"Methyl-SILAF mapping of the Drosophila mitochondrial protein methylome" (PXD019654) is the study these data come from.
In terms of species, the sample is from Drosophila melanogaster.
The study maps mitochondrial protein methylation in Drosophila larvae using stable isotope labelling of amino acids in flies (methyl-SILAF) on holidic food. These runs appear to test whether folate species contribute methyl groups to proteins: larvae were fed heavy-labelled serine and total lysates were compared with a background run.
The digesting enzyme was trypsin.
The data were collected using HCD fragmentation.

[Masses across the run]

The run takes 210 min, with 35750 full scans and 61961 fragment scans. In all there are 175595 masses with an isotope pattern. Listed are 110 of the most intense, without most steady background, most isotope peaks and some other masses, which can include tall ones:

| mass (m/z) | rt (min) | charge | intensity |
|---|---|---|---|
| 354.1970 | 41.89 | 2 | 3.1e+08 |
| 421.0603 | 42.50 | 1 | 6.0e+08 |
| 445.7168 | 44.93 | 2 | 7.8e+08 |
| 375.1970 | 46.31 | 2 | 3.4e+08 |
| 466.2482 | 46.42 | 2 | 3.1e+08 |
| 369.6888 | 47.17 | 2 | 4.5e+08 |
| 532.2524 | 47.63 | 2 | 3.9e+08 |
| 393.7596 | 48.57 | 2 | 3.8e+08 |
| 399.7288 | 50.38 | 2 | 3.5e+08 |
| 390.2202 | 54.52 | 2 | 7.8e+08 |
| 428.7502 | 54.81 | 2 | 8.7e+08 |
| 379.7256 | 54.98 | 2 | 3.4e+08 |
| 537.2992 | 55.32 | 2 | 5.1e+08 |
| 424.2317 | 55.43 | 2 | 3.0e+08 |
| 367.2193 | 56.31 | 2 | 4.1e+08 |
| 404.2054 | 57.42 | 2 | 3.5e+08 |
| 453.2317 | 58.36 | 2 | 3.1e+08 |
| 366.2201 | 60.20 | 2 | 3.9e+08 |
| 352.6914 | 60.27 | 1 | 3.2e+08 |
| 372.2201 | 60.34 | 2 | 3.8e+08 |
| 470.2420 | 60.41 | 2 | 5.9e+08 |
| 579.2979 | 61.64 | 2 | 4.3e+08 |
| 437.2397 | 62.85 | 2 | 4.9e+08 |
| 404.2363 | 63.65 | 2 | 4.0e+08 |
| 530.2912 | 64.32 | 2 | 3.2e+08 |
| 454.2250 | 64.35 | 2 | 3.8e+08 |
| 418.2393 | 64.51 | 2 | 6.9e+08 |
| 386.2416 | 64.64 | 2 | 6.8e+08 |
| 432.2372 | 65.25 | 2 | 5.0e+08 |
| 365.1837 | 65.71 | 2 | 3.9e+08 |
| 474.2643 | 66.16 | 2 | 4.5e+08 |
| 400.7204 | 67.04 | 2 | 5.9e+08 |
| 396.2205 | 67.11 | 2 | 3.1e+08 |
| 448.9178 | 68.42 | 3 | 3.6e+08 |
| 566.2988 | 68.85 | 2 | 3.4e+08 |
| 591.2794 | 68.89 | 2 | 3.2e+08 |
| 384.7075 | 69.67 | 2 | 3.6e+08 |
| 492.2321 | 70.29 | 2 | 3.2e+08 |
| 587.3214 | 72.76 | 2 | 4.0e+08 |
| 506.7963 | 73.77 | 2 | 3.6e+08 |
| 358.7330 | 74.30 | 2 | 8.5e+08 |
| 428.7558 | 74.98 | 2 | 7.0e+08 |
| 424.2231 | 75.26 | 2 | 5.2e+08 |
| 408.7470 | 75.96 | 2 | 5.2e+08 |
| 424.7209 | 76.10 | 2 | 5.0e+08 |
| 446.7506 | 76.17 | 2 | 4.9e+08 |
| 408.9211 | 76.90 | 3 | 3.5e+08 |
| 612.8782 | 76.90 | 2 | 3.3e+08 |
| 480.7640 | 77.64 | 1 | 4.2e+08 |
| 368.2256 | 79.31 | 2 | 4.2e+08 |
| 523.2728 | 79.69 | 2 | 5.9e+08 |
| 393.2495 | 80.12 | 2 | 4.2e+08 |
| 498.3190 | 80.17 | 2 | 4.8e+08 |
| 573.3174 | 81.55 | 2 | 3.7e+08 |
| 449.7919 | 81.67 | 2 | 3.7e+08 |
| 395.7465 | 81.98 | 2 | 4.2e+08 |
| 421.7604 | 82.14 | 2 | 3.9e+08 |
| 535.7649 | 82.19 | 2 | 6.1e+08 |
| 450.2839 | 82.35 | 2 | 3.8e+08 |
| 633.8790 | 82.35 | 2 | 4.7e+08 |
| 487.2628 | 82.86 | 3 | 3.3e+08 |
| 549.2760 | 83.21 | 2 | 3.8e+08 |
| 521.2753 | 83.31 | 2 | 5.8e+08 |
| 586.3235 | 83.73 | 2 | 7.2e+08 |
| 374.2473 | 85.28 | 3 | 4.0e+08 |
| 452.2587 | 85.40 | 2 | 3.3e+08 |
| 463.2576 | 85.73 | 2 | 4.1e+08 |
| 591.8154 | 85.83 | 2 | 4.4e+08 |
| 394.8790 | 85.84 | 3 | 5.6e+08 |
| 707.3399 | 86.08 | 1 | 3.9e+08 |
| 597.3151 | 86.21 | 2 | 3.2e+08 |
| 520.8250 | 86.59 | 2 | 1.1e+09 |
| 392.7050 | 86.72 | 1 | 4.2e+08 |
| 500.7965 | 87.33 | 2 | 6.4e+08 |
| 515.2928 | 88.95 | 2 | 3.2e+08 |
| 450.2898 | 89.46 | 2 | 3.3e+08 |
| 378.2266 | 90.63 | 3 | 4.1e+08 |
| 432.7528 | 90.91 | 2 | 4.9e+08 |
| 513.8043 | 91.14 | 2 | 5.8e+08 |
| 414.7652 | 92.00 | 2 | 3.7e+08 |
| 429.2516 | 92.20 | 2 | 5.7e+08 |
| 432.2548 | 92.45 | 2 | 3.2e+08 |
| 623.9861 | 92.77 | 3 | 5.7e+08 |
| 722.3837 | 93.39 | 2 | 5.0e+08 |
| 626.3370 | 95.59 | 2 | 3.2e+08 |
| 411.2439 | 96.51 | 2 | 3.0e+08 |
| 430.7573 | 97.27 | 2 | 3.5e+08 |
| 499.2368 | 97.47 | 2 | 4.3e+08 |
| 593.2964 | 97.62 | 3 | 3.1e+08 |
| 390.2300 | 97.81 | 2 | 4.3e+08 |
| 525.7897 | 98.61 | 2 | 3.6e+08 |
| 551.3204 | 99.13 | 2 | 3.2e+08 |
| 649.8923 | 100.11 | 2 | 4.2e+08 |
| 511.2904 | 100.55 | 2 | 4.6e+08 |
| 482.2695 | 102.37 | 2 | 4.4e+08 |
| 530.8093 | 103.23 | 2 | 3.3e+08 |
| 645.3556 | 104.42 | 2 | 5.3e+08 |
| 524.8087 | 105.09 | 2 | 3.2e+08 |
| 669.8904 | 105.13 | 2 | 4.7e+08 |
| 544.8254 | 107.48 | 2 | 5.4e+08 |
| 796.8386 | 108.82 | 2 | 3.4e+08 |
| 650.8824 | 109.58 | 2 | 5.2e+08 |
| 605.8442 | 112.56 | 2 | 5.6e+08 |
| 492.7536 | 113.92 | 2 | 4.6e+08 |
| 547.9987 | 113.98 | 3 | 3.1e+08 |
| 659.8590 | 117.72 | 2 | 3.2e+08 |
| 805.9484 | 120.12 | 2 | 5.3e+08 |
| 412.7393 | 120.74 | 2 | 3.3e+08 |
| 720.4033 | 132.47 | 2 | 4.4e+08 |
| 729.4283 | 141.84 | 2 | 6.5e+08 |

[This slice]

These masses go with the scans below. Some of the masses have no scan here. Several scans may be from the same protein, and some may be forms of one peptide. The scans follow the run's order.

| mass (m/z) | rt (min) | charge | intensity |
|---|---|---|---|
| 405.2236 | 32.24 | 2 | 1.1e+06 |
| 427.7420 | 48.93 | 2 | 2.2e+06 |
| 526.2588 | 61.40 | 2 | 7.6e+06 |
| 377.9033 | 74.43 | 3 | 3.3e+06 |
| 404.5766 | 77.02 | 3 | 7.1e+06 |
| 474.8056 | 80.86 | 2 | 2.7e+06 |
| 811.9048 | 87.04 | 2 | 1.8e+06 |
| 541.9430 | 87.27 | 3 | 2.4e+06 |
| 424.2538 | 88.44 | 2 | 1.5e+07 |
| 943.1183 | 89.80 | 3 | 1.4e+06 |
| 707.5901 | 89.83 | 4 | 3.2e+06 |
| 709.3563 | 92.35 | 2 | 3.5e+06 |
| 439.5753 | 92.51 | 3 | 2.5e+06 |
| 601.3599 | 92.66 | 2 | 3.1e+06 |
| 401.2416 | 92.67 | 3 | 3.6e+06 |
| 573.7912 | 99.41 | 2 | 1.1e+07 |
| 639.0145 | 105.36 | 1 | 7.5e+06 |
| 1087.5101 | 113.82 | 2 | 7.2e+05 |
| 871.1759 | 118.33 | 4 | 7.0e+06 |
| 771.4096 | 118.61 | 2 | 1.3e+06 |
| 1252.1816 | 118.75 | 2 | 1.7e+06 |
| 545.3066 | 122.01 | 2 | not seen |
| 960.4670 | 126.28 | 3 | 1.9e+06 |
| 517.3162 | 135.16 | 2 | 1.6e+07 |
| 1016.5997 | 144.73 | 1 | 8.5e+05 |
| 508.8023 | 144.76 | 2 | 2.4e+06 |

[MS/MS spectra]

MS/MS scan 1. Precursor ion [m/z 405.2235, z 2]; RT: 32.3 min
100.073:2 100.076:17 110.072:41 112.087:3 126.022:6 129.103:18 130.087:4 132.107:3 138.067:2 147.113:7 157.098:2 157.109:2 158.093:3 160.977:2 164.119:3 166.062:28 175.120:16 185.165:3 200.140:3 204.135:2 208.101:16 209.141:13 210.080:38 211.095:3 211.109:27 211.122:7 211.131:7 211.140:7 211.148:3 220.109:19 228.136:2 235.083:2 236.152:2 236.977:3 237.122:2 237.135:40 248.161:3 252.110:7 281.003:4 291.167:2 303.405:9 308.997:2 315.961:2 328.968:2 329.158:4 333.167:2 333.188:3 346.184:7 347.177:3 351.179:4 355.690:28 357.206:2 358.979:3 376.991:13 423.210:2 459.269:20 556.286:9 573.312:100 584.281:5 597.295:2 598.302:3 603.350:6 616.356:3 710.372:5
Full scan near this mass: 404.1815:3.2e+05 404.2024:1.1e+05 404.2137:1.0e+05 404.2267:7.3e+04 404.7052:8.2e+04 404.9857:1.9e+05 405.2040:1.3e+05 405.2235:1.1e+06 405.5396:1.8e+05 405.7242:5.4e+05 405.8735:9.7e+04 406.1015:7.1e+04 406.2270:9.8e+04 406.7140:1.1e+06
Peak annotations: [(175.120, "y1 +R"), (346.184, "y3 +NG"), (459.269, "y4 +I"), (573.312, "y5 +N"), (710.372, "y6 +H"), (355.690, "y6++"), (237.135, "b2 +VH"), (351.179, "b3 +N"), (157.109, "y1-H2O"), (158.093, "y1-NH3"), (329.158, "y3-NH3"), (556.286, "y5-NH3"), (347.177, "y6-NH3++"), (333.167, "b3-H2O"), (209.141, "a2"), (200.140, "internal-NI-CO"), (228.136, "internal-NI"), (252.110, "internal-HN"), (110.072, "immonium H"), (112.087, "immonium R-NH3")]
Sequence: VHNINGR 99%

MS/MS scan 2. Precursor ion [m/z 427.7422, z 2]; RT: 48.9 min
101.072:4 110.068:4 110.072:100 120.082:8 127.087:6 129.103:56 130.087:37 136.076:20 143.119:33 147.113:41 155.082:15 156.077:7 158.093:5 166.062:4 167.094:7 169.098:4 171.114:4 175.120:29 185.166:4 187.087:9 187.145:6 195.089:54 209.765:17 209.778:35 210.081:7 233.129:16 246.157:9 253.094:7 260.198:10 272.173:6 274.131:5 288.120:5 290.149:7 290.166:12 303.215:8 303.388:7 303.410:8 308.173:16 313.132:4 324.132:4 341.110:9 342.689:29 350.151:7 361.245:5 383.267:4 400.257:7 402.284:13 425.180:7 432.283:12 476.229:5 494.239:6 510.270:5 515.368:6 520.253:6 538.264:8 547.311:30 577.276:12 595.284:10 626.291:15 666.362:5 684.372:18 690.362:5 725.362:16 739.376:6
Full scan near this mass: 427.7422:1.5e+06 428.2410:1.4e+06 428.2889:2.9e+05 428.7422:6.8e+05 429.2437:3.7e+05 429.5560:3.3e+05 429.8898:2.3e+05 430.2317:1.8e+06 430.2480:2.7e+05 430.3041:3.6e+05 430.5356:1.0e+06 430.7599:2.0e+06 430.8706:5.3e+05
Peak annotations: [(147.113, "y1 +K"), (260.198, "y2 +I"), (361.245, "y3 +T"), (432.283, "y4 +A"), (494.239, "b4"), (595.284, "b5 +T"), (129.103, "y1-H2O"), (130.087, "y1-NH3"), (476.229, "b4-H2O"), (577.276, "b5-H2O"), (690.362, "b6-H2O"), (136.076, "immonium Y")]
Sequence: KYMATIK 60%

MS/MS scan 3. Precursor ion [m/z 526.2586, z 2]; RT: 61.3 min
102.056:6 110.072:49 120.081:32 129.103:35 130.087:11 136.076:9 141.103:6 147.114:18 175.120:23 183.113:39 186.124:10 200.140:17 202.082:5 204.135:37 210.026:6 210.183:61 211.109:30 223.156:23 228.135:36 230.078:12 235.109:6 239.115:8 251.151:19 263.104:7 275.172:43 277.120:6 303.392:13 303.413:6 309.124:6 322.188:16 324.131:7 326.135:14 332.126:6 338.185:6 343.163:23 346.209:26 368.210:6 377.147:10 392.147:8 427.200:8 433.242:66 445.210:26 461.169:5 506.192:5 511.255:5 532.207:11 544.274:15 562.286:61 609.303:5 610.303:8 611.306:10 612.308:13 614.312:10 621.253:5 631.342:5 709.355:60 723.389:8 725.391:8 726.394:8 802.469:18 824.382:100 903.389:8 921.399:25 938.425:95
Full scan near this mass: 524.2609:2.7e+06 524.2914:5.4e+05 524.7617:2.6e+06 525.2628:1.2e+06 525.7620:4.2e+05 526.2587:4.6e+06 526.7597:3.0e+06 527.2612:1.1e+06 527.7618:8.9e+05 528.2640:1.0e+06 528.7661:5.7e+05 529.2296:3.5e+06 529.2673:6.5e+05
Peak annotations: [(147.114, "y1 +K"), (204.135, "y2 +G"), (275.172, "y3 +A"), (346.209, "y4 +A"), (433.242, "y5 +S"), (562.286, "y6 +E"), (709.355, "y7 +F"), (824.382, "y8 +D"), (938.425, "y9 +N"), (228.135, "b2 +IN"), (343.163, "b3 +D"), (129.103, "y1-H2O"), (130.087, "y1-NH3"), (186.124, "y2-H2O"), (544.274, "y6-H2O"), (921.399, "y9-NH3"), (211.109, "b2-NH3"), (326.135, "b3-NH3"), (200.140, "a2"), (202.082, "internal-ND-CO"), (230.078, "internal-ND"), (235.109, "internal-DF-CO"), (263.104, "internal-DF"), (277.120, "internal-FE"), (377.147, "internal-NDF"), (392.147, "internal-DFE"), (506.192, "internal-NDFE"), (102.056, "immonium E"), (120.081, "immonium F")]
Sequence: INDFESAAGK 99%

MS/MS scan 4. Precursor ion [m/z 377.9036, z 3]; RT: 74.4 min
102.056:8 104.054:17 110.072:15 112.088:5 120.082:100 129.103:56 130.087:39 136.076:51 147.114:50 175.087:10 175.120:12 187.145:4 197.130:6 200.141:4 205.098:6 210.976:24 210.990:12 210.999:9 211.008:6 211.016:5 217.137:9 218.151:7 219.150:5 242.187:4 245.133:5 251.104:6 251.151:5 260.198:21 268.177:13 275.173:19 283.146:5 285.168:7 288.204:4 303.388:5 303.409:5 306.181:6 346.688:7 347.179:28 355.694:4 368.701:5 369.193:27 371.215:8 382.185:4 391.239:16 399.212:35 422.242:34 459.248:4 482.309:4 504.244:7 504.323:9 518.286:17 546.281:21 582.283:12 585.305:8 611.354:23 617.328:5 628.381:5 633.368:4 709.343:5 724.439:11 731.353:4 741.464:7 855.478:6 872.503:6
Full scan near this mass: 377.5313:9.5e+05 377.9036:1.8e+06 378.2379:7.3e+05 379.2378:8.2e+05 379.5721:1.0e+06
Peak annotations: [(147.114, "y1 +K"), (260.198, "y2 +L"), (391.239, "y3 +M"), (504.323, "y4 +L"), (633.368, "y5 +E"), (628.381, "b5"), (741.464, "b6 +L"), (872.503, "b7 +M"), (129.103, "y1-H2O"), (130.087, "y1-NH3"), (242.187, "y2-H2O"), (268.177, "b2-NH3"), (482.309, "b4-NH3"), (611.354, "b5-NH3"), (306.181, "b5-NH3++"), (724.439, "b6-NH3"), (855.478, "b7-NH3"), (102.056, "immonium E"), (104.054, "immonium M"), (112.088, "immonium R-NH3")]
Sequence: KRLTELMLK 99%
Likely co-fragmented peptide: RQNFYFGAK, 3+, precursor 377.53. Ions: y2 218.151, y3 275.173, b2 285.168, b3 399.212, y4 422.242, b4 546.281, y5 585.305, b5 709.343

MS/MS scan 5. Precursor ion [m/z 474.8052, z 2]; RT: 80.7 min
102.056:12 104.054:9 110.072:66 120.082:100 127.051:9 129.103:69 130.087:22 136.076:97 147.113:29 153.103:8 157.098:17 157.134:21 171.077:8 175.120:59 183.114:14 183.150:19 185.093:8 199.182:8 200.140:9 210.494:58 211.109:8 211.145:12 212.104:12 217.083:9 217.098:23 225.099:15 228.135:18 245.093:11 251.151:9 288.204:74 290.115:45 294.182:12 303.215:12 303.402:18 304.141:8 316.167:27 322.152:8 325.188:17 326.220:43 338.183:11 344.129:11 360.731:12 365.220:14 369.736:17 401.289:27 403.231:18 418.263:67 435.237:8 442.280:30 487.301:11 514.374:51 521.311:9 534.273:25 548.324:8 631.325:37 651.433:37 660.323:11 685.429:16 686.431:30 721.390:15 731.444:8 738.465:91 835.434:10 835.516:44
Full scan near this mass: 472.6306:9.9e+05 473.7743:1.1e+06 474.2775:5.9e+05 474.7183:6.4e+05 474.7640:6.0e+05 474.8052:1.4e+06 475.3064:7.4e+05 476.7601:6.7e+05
Peak annotations: [(175.120, "y1 +R"), (288.204, "y2 +L"), (401.289, "y3 +I"), (514.374, "y4 +L"), (651.433, "y5 +H"), (326.220, "y5++"), (738.465, "y6 +S"), (369.736, "y6++"), (835.516, "y7 +P"), (418.263, "y7++"), (211.145, "b2 +LP"), (435.237, "b4 +SH"), (548.324, "b5 +L"), (360.731, "y6-H2O++"), (183.150, "a2"), (304.141, "internal-PSH-H2O"), (322.152, "internal-PSH"), (338.183, "internal-SHL"), (110.072, "immonium H")]
Sequence: LPSHLILR 99%
Likely co-fragmented peptide: LNAEGVFAK, 2+, precursor 474.76. Ions: y1 147.113, b2 228.135, y3 365.220, y5 521.311, y7 721.390, y8 835.434

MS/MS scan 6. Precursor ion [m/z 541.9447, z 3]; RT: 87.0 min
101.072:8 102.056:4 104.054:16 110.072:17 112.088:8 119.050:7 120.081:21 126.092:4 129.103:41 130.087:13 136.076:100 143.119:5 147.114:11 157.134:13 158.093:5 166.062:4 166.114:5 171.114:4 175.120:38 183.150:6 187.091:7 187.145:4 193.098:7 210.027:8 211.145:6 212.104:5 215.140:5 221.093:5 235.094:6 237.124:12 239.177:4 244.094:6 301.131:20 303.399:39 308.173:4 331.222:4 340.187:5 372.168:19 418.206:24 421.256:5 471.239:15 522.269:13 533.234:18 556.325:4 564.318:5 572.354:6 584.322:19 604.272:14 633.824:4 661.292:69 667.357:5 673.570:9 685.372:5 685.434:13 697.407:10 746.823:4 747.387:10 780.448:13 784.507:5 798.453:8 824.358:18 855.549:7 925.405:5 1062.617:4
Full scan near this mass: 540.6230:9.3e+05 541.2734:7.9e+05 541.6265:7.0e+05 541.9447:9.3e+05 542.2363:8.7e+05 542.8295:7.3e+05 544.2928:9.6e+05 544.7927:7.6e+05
Peak annotations: [(175.120, "y1 +R"), (418.206, "y3 +QD"), (533.234, "y4 +D"), (604.272, "y5 +A"), (661.292, "y6 +G"), (824.358, "y7 +Y"), (925.405, "y8 +T"), (301.131, "b2 +YH"), (372.168, "b3 +A"), (471.239, "b4 +V"), (584.322, "b5 +L"), (697.407, "b6 +L"), (798.453, "b7 +T"), (158.093, "y1-NH3"), (780.448, "b7-H2O"), (556.325, "a5"), (143.119, "internal-AV-CO"), (171.114, "internal-AV"), (187.145, "internal-LT-CO"), (193.098, "internal-YG-CO"), (215.140, "internal-LT"), (221.093, "internal-YG"), (244.094, "internal-DQ"), (308.173, "internal-HAV"), (421.256, "internal-HAVL"), (101.072, "immonium Q"), (110.072, "immonium H"), (112.088, "immonium R-NH3"), (136.076, "immonium Y")]
Sequence: YHAVLLTYGADQDR selected as M+2 99%

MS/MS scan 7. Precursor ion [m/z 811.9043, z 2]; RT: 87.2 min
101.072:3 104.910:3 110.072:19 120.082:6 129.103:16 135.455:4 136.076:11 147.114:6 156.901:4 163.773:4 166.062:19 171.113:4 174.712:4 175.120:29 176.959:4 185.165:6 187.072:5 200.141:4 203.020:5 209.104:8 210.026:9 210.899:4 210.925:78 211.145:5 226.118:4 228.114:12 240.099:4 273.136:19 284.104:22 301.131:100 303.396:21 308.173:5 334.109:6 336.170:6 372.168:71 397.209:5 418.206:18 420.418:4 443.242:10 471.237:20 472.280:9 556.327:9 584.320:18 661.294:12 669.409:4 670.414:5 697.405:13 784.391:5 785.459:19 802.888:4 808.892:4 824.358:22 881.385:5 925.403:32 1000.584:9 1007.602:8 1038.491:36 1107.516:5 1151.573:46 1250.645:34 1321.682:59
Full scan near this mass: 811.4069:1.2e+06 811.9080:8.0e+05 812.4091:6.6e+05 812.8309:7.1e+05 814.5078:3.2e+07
Peak annotations: [(175.120, "y1 +R"), (418.206, "y3 +QD"), (661.294, "y6 +GAD"), (824.358, "y7 +Y"), (925.403, "y8 +T"), (1038.491, "y9 +L"), (1151.573, "y10 +L"), (1250.645, "y11 +V"), (1321.682, "y12 +A"), (301.131, "b2 +YH"), (372.168, "b3 +A"), (471.237, "b4 +V"), (584.320, "b5 +L"), (697.405, "b6 +L"), (273.136, "a2"), (443.242, "a4"), (556.327, "a5"), (669.409, "a6"), (802.888, "parent-NH3++"), (171.113, "internal-AV"), (187.072, "internal-AD"), (209.104, "internal-HA"), (308.173, "internal-HAV"), (101.072, "immonium Q"), (110.072, "immonium H"), (136.076, "immonium Y"), (670.414, "a6 isotope")]
Sequence: YHAVLLTYGADQDR selected as M+1 99%

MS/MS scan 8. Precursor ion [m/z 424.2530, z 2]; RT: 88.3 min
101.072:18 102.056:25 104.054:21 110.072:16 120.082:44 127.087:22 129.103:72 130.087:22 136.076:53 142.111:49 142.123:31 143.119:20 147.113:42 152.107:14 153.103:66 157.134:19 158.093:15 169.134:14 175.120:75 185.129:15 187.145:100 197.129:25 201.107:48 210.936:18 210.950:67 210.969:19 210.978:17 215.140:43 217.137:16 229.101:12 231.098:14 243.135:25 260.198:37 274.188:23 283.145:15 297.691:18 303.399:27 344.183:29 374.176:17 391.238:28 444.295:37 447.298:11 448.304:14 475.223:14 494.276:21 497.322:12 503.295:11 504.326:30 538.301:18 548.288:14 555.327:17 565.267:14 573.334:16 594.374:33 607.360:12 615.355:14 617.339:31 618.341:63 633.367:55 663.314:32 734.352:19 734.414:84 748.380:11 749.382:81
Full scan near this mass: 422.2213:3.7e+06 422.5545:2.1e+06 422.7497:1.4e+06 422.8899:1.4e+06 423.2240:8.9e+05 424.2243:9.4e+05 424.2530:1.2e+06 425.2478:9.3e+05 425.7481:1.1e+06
Relative to scan 4, this peptide measures about 284.20 Da lighter. Recurring here: scan 4's y1, y2, y3, y4 and y5. Moved by the same mass: that scan's b5 to 344.183 (b3 here).
Peak annotations: [(147.113, "y1 +K"), (260.198, "y2 +L"), (391.238, "y3 +M"), (504.326, "y4 +L"), (633.367, "y5 +E"), (734.414, "y6 +T"), (215.140, "b2 +LT"), (344.183, "b3 +E"), (129.103, "y1-H2O"), (130.087, "y1-NH3"), (615.355, "y5-H2O"), (197.129, "b2-H2O"), (187.145, "a2"), (374.176, "internal-ELM"), (475.223, "internal-TELM"), (102.056, "immonium E"), (104.054, "immonium M")]
Sequence: LTELMLK 99%

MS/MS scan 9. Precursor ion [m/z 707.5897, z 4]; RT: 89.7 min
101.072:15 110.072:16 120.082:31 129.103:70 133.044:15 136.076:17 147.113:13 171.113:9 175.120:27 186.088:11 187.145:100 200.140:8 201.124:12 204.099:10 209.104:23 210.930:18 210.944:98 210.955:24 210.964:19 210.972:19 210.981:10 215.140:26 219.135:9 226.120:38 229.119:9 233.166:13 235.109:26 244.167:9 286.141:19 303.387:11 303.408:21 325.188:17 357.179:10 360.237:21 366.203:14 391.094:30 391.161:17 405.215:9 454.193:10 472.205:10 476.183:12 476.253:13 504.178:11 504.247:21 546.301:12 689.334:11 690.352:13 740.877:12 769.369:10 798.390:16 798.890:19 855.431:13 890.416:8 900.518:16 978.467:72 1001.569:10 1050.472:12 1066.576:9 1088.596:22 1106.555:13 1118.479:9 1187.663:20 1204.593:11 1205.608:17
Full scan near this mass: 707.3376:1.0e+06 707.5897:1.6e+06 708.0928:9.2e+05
Peak annotations: [(175.120, "y1 +R"), (360.237, "y3 +GK"), (546.301, "y5 +AD"), (978.467, "y9"), (1106.555, "y10 +K"), (690.352, "y13++ +SSV"), (740.877, "y14++ +T"), (798.390, "y15++ +D"), (215.140, "b2 +TI"), (1118.479, "b10"), (187.145, "a2"), (391.094, "internal-C[Carbamidomethyl]DD"), (504.178, "internal-IC[Carbamidomethyl]DD"), (133.044, "immonium C(cam)"), (136.076, "immonium Y"), (798.890, "y15++ isotope")]
Sequence: TIC[Carbamidomethyl]DDINTNALDTSSVKPGYDADGKR selected as M+1 90%

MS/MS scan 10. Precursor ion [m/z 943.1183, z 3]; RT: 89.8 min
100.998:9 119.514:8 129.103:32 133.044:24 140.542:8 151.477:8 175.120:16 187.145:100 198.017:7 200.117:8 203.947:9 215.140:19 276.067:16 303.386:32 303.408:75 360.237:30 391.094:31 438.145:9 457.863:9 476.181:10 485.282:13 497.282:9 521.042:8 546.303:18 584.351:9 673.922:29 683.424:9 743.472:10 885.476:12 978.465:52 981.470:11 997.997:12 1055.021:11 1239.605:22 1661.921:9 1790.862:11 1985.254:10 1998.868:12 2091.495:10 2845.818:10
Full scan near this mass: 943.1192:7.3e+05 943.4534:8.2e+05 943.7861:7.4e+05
Peak annotations: [(175.120, "y1 +R"), (360.237, "y3 +GK"), (546.303, "y5 +AD"), (978.465, "y9"), (997.997, "y19++"), (1055.021, "y20++ +N"), (215.140, "b2 +TI"), (187.145, "a2"), (391.094, "internal-C[Carbamidomethyl]DD"), (133.044, "immonium C(cam)")]
Sequence: TIC[Carbamidomethyl]DDINTNALDTSSVKPGYDADGKR selected as M+1 90%

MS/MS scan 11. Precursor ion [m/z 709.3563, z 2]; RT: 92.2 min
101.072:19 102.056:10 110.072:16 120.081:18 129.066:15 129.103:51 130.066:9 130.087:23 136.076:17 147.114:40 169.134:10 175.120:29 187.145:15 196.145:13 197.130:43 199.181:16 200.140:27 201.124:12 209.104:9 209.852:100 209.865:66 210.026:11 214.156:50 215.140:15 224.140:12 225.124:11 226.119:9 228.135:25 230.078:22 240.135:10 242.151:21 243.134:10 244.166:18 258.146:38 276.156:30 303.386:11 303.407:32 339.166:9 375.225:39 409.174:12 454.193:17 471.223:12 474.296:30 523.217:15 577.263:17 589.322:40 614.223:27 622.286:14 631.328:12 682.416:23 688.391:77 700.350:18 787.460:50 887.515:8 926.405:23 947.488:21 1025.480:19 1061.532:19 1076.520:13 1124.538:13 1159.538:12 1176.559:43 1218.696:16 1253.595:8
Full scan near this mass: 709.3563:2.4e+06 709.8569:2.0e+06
Peak annotations: [(147.114, "y1 +K"), (276.156, "y2 +E"), (375.225, "y3 +V"), (474.296, "y4 +V"), (589.322, "y5 +D"), (688.391, "y6 +V"), (787.460, "y7 +V"), (947.488, "y8 +C[Carbamidomethyl]"), (1061.532, "y9 +N"), (1176.559, "y10 +D"), (242.151, "b2 +QL"), (471.223, "b4 +DN"), (129.103, "y1-H2O"), (130.087, "y1-NH3"), (258.146, "y2-H2O"), (1159.538, "y10-NH3"), (224.140, "b2-H2O"), (225.124, "b2-NH3"), (339.166, "b3-H2O"), (454.193, "b4-NH3"), (614.223, "b5-NH3"), (926.405, "b8-H2O"), (1025.480, "b9-H2O"), (1124.538, "b10-H2O"), (1253.595, "b11-H2O"), (101.072, "a1"), (214.156, "a2"), (700.350, "parent-H2O++"), (230.078, "internal-DN"), (102.056, "immonium E")]
Sequence: QLDNC[Carbamidomethyl]VVDVVEK 99%

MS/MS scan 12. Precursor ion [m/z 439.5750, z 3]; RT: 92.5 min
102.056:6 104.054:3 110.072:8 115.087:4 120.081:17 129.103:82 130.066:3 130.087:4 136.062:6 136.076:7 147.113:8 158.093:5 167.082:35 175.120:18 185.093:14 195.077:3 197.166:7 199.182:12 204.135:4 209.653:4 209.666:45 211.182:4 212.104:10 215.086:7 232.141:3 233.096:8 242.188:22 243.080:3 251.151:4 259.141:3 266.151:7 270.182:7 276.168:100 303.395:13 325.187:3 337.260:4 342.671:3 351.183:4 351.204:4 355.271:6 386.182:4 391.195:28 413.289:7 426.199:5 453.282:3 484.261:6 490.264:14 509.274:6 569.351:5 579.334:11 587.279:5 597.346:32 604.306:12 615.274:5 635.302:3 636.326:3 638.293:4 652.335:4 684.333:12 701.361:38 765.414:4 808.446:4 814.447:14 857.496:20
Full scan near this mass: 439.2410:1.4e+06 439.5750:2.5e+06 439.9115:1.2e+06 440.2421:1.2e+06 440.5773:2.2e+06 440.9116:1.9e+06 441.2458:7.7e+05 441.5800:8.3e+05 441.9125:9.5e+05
Peak annotations: [(175.120, "y1 +R"), (276.168, "y2 +T"), (391.195, "y3 +D"), (490.264, "y4 +V"), (604.306, "y5 +N"), (701.361, "y6 +P"), (351.183, "y6++"), (814.447, "y7 +L"), (158.093, "y1-NH3"), (259.141, "y2-NH3"), (587.279, "y5-NH3"), (684.333, "y6-NH3"), (342.671, "y6-NH3++"), (243.080, "b2-H2O"), (484.261, "b4-H2O"), (597.346, "b5-H2O"), (808.446, "b7-H2O"), (102.056, "a1"), (233.096, "a2"), (212.104, "internal-PN"), (242.188, "internal-LK"), (325.187, "internal-LPN"), (355.271, "internal-LKL"), (426.199, "internal-PNVD"), (453.282, "internal-KLPN"), (104.054, "immonium M")]
Sequence: EMLKLPNVDTR selected as M+1 99%

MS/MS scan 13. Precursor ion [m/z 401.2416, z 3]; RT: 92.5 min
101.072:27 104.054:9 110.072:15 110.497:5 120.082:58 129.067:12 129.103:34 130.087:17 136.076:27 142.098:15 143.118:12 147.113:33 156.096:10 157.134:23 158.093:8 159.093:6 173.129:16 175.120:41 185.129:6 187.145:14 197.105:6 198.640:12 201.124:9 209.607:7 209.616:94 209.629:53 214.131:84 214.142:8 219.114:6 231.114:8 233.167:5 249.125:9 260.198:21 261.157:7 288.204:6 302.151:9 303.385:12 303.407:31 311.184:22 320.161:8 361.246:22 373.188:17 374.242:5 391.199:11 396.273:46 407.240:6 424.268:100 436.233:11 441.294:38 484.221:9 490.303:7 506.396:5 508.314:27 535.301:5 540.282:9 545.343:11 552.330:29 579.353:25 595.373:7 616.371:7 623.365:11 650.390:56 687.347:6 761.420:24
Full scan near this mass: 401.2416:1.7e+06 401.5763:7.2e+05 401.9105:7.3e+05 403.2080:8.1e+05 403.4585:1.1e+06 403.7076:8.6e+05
Peak annotations: [(147.113, "y1 +K"), (260.198, "y2 +I"), (361.246, "y3 +T"), (508.314, "y4 +F"), (579.353, "y5 +A"), (650.390, "y6 +A"), (214.131, "b2 +RG"), (311.184, "b3 +P"), (156.096, "b3++"), (424.268, "b4 +L"), (552.330, "b5 +Q"), (623.365, "b6 +A"), (129.103, "y1-H2O"), (130.087, "y1-NH3"), (490.303, "y4-H2O"), (761.420, "y7-NH3"), (197.105, "b2-NH3"), (407.240, "b4-NH3"), (535.301, "b5-NH3"), (396.273, "a4"), (595.373, "a6"), (219.114, "internal-AF"), (231.114, "internal-FT-H2O"), (249.125, "internal-FT"), (302.151, "internal-AFT-H2O"), (320.161, "internal-AFT"), (391.199, "internal-AAFT"), (101.072, "immonium Q"), (120.082, "immonium F")]
Sequence: RGPLQAAFTIK 99%

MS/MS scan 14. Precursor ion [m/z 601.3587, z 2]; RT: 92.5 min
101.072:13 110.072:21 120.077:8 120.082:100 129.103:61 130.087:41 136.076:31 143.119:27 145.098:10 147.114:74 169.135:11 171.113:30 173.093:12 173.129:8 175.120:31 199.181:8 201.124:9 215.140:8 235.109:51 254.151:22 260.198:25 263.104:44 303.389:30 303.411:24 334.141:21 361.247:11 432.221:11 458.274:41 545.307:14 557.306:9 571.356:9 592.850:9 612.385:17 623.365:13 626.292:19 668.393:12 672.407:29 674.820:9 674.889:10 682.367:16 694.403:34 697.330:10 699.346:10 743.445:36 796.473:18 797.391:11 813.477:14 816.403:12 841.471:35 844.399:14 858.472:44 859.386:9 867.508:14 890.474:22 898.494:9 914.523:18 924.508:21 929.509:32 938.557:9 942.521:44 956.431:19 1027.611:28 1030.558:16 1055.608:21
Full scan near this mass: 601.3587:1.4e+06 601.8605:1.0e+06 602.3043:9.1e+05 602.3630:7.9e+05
The same neutral mass as scan 13, in a different charge state and at about the same time. Recurring here: that scan's b6, y1, y2 and y3.
Peak annotations: [(147.114, "y1 +K"), (260.198, "y2 +I"), (361.247, "y3 +T"), (623.365, "b6"), (694.403, "b7 +A"), (841.471, "b8 +F"), (942.521, "b9 +T"), (1055.608, "b10 +I"), (129.103, "y1-H2O"), (130.087, "y1-NH3"), (924.508, "b9-H2O"), (813.477, "a8"), (914.523, "a9"), (1027.611, "a10"), (592.850, "parent-NH3++"), (101.072, "immonium Q"), (120.082, "immonium F")]
Sequence: RGPLQAAFTIK 99%

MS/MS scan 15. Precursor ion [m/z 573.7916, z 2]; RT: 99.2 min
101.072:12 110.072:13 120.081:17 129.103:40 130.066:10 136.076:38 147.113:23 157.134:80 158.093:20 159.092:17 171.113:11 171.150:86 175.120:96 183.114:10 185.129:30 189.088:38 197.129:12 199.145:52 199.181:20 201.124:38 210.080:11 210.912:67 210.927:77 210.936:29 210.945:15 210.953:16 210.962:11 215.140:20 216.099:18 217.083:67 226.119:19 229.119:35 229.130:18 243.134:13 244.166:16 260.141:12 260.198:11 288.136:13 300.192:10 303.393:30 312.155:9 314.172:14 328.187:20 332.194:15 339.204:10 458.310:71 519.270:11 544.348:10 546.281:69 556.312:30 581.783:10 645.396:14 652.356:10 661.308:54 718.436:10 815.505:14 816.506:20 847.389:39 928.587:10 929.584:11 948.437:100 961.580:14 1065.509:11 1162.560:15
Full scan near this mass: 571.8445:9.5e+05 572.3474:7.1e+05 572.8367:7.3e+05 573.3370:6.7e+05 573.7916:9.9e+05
Peak annotations: [(175.120, "y1 +R"), (546.281, "y4 +GWQ"), (661.308, "y5 +D"), (847.389, "y6 +W"), (948.437, "y7 +T"), (199.145, "b2 +VV"), (300.192, "b3 +T"), (158.093, "y1-NH3"), (171.150, "a2"), (101.072, "immonium Q"), (159.092, "immonium W")]
Sequence: VVTWDGWQR 99%

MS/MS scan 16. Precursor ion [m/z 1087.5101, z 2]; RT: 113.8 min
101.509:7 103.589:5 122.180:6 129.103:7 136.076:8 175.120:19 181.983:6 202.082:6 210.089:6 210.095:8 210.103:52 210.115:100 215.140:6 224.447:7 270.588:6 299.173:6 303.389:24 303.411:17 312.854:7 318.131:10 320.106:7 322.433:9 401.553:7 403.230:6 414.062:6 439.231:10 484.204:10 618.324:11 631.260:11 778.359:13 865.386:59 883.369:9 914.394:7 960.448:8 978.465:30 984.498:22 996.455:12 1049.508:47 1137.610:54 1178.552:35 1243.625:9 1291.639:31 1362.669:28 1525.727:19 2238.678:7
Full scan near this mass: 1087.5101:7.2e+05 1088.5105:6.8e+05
Peak annotations: [(175.120, "y1 +R"), (403.230, "y3 +VE"), (618.324, "y5 +SQ"), (778.359, "y6 +C[Carbamidomethyl]"), (865.386, "y7 +S"), (978.465, "y8 +L"), (1049.508, "y9 +A"), (1178.552, "y10 +E"), (1291.639, "y11 +L"), (1362.669, "y12 +A"), (1525.727, "y13 +Y"), (318.131, "b3 +TTD"), (883.369, "b8"), (996.455, "b9 +L"), (631.260, "b6-H2O"), (136.076, "immonium Y")]
Sequence: TTDTTEYALEALSC[Carbamidomethyl]SQVER 99%

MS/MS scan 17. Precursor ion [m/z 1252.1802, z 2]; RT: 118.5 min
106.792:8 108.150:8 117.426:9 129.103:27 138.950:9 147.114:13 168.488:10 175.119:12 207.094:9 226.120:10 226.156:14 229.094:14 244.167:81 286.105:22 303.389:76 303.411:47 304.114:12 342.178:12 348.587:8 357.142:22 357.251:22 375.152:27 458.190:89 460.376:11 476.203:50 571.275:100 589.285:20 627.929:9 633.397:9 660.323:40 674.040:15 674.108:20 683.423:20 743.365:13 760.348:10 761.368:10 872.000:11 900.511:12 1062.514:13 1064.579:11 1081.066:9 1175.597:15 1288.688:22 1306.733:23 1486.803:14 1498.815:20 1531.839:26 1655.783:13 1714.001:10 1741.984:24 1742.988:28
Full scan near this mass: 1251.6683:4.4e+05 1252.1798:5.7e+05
Peak annotations: none
Sequence: no peptide assigned

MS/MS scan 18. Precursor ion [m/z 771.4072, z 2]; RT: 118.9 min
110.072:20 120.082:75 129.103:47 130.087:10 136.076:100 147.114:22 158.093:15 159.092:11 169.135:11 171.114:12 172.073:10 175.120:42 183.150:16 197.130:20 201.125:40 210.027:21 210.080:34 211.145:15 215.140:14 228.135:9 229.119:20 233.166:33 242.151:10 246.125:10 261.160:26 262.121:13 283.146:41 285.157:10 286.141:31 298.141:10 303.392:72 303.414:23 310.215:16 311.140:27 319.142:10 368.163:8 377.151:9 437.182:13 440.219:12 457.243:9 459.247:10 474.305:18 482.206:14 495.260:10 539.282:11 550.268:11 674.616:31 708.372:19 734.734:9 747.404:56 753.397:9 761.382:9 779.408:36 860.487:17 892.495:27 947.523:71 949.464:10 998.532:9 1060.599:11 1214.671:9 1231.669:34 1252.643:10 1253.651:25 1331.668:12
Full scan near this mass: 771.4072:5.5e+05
Peak annotations: [(175.120, "y1 +R"), (474.305, "y4 +VSL"), (747.404, "y7 +GTD"), (860.487, "y8 +L"), (947.523, "y9 +S"), (1060.599, "y10 +I"), (1231.669, "y12 +GN"), (311.140, "b2 +YF"), (368.163, "b3 +G"), (482.206, "b4 +N"), (158.093, "y1-NH3"), (283.146, "a2"), (285.157, "internal-GNI"), (319.142, "internal-FGN"), (120.082, "immonium F"), (136.076, "immonium Y")]
Sequence: YFGNISLGTDVSLR 99%

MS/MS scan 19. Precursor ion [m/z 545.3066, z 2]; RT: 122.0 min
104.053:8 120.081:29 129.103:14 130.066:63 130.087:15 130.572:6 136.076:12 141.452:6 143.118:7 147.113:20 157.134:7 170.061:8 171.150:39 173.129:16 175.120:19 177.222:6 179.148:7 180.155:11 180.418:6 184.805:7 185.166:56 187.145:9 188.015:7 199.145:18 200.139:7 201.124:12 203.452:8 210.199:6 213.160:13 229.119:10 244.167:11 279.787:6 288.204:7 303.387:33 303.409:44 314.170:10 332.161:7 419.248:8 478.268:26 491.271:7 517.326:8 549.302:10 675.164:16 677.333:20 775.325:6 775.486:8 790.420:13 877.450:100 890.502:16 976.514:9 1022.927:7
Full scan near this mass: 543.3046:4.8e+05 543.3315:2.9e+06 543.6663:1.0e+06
Peak annotations: [(175.120, "y1 +R"), (288.204, "y2 +L"), (419.248, "y3 +M"), (677.333, "y5 +EE"), (790.420, "y6 +I"), (877.450, "y7 +S"), (976.514, "y8 +V"), (213.160, "b2 +IV"), (185.166, "a2"), (104.053, "immonium M")]
Sequence: IVSIEEMLR 99%

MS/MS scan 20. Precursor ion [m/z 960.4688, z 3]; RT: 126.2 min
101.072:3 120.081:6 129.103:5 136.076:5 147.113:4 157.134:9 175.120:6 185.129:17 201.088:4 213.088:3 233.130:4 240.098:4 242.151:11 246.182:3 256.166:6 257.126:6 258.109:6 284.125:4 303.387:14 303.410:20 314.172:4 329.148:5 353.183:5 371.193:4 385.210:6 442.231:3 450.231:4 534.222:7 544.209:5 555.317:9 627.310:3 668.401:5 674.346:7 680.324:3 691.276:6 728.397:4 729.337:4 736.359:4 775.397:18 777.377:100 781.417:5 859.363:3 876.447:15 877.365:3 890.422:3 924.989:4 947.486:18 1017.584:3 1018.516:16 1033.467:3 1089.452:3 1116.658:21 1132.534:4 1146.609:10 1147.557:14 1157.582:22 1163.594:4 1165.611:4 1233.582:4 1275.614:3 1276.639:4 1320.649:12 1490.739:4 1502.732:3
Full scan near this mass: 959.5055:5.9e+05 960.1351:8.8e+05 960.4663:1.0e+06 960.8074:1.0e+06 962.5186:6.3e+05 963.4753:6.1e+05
Peak annotations: [(175.120, "y1 +R"), (680.324, "y6"), (777.377, "y7 +P"), (876.447, "y8 +V"), (947.486, "y9 +A"), (1018.516, "y10 +A"), (1147.557, "y11 +E"), (1275.614, "y12 +Q"), (185.129, "b2 +AI"), (256.166, "b3 +A"), (1033.467, "b10"), (1132.534, "b11 +V"), (1233.582, "b12 +T"), (157.134, "a2"), (201.088, "internal-EA"), (240.098, "internal-QE-H2O"), (242.151, "internal-LQ"), (257.126, "internal-QQ"), (258.109, "internal-QE"), (284.125, "internal-PGE"), (329.148, "internal-QEA"), (353.183, "internal-ELQ-H2O"), (371.193, "internal-ELQ"), (385.210, "internal-VPTS"), (544.209, "internal-PGEME"), (691.276, "internal-PGEMEF"), (101.072, "immonium Q"), (120.081, "immonium F")]
Sequence: AIAPGEMEFSVTELQQEAAVPTSSTER selected as M+1 98%

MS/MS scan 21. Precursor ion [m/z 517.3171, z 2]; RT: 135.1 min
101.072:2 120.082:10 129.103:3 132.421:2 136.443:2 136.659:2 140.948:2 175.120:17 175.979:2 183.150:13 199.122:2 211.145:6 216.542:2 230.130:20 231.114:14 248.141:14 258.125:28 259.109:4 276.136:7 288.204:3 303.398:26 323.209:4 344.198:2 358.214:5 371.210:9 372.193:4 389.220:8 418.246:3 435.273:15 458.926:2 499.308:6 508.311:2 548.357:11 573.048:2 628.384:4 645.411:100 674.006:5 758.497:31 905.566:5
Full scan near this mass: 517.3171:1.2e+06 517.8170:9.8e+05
Peak annotations: [(175.120, "y1 +R"), (288.204, "y2 +L"), (435.273, "y3 +F"), (548.357, "y4 +I"), (645.411, "y5 +P"), (323.209, "y5++"), (758.497, "y6 +L"), (905.566, "y7 +F"), (276.136, "b2 +QF"), (389.220, "b3 +L"), (418.246, "y3-NH3"), (628.384, "y5-NH3"), (258.125, "b2-H2O"), (259.109, "b2-NH3"), (371.210, "b3-H2O"), (372.193, "b3-NH3"), (101.072, "a1"), (248.141, "a2"), (508.311, "parent-H2O++"), (183.150, "internal-LP-CO"), (211.145, "internal-LP"), (358.214, "internal-FLP"), (120.082, "immonium F")]
Sequence: QFLPIFLR 99%

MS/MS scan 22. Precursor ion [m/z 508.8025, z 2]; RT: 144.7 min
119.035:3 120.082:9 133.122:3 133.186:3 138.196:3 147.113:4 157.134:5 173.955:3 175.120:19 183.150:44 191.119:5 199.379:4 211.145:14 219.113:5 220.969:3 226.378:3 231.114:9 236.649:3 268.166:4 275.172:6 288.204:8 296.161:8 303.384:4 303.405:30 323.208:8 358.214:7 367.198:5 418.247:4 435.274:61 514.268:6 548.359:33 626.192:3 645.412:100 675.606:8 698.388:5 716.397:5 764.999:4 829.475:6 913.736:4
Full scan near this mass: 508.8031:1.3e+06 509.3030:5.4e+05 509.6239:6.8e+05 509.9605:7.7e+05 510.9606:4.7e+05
Against scan 21, the neutral mass is about 17.03 Da lighter. The peaks in common include that scan's y1, y2, y3, y4, y5 and y5++.
Peak annotations: [(175.120, "y1 +R"), (288.204, "y2 +L"), (435.274, "y3 +F"), (548.359, "y4 +I"), (645.412, "y5 +P"), (323.208, "y5++"), (418.247, "y3-NH3"), (231.114, "a2"), (183.150, "internal-LP-CO"), (211.145, "internal-LP"), (358.214, "internal-FLP"), (120.082, "immonium F")]
Sequence: [Gln->pyro-Glu]-QFLPIFLR 99%

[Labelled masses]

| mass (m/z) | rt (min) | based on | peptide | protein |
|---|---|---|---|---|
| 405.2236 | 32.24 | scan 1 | VHNINGR | dare |
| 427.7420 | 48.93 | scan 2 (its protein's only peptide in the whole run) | KYMATIK (uncertain) | LD24381p1 (N0A2N3), if the peptide is right (rests on one peptide) |
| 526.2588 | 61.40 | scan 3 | INDFESAAGK | dare |
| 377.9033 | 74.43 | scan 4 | KRLTELMLK | dare |
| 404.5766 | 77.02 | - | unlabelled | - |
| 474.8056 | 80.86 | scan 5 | LPSHLILR | dare |
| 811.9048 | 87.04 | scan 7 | YHAVLLTYGADQDR selected as M+1 | dare |
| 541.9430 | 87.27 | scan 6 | YHAVLLTYGADQDR selected as M+2 | dare |
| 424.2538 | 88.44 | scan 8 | LTELMLK | dare |
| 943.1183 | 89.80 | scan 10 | TIC[Carbamidomethyl]DDINTNALDTSSVKPGYDADGKR selected as M+1 | dare |
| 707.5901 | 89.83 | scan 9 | TIC[Carbamidomethyl]DDINTNALDTSSVKPGYDADGKR selected as M+1 | dare |
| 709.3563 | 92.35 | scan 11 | QLDNC[Carbamidomethyl]VVDVVEK | dare |
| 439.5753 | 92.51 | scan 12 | EMLKLPNVDTR selected as M+1 | dare |
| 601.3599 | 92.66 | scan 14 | RGPLQAAFTIK | dare |
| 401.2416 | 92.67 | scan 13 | RGPLQAAFTIK | dare |
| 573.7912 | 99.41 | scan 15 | VVTWDGWQR | dare |
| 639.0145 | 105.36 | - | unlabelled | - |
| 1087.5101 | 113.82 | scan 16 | TTDTTEYALEALSC[Carbamidomethyl]SQVER | dare |
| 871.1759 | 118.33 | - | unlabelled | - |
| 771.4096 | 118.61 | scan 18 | YFGNISLGTDVSLR | dare |
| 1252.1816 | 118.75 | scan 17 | unlabelled | - |
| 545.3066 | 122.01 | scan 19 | IVSIEEMLR | dare |
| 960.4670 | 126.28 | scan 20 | AIAPGEMEFSVTELQQEAAVPTSSTER selected as M+1 | dare |
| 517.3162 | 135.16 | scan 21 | QFLPIFLR | dare |
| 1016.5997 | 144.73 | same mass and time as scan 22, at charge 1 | [Gln->pyro-Glu]-QFLPIFLR | dare |
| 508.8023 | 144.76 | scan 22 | [Gln->pyro-Glu]-QFLPIFLR | dare |

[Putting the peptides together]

- Scans 1, 3, 4, 5, 6, 7, 8, 9, 10, 11, 12, 13, 14, 15, 16, 18, 19, 20, 21 and 22: 16 peptides of NADPH:adrenodoxin oxidoreductase, mitochondrial (dare, Q9V3T9). These scans cover residues 51-62, 99-112, 118-131, 196-214, 221-231, 235-245, 266-274, 287-294, 298-332, 354-360, 401-445 and 454-462 of its 466 residues.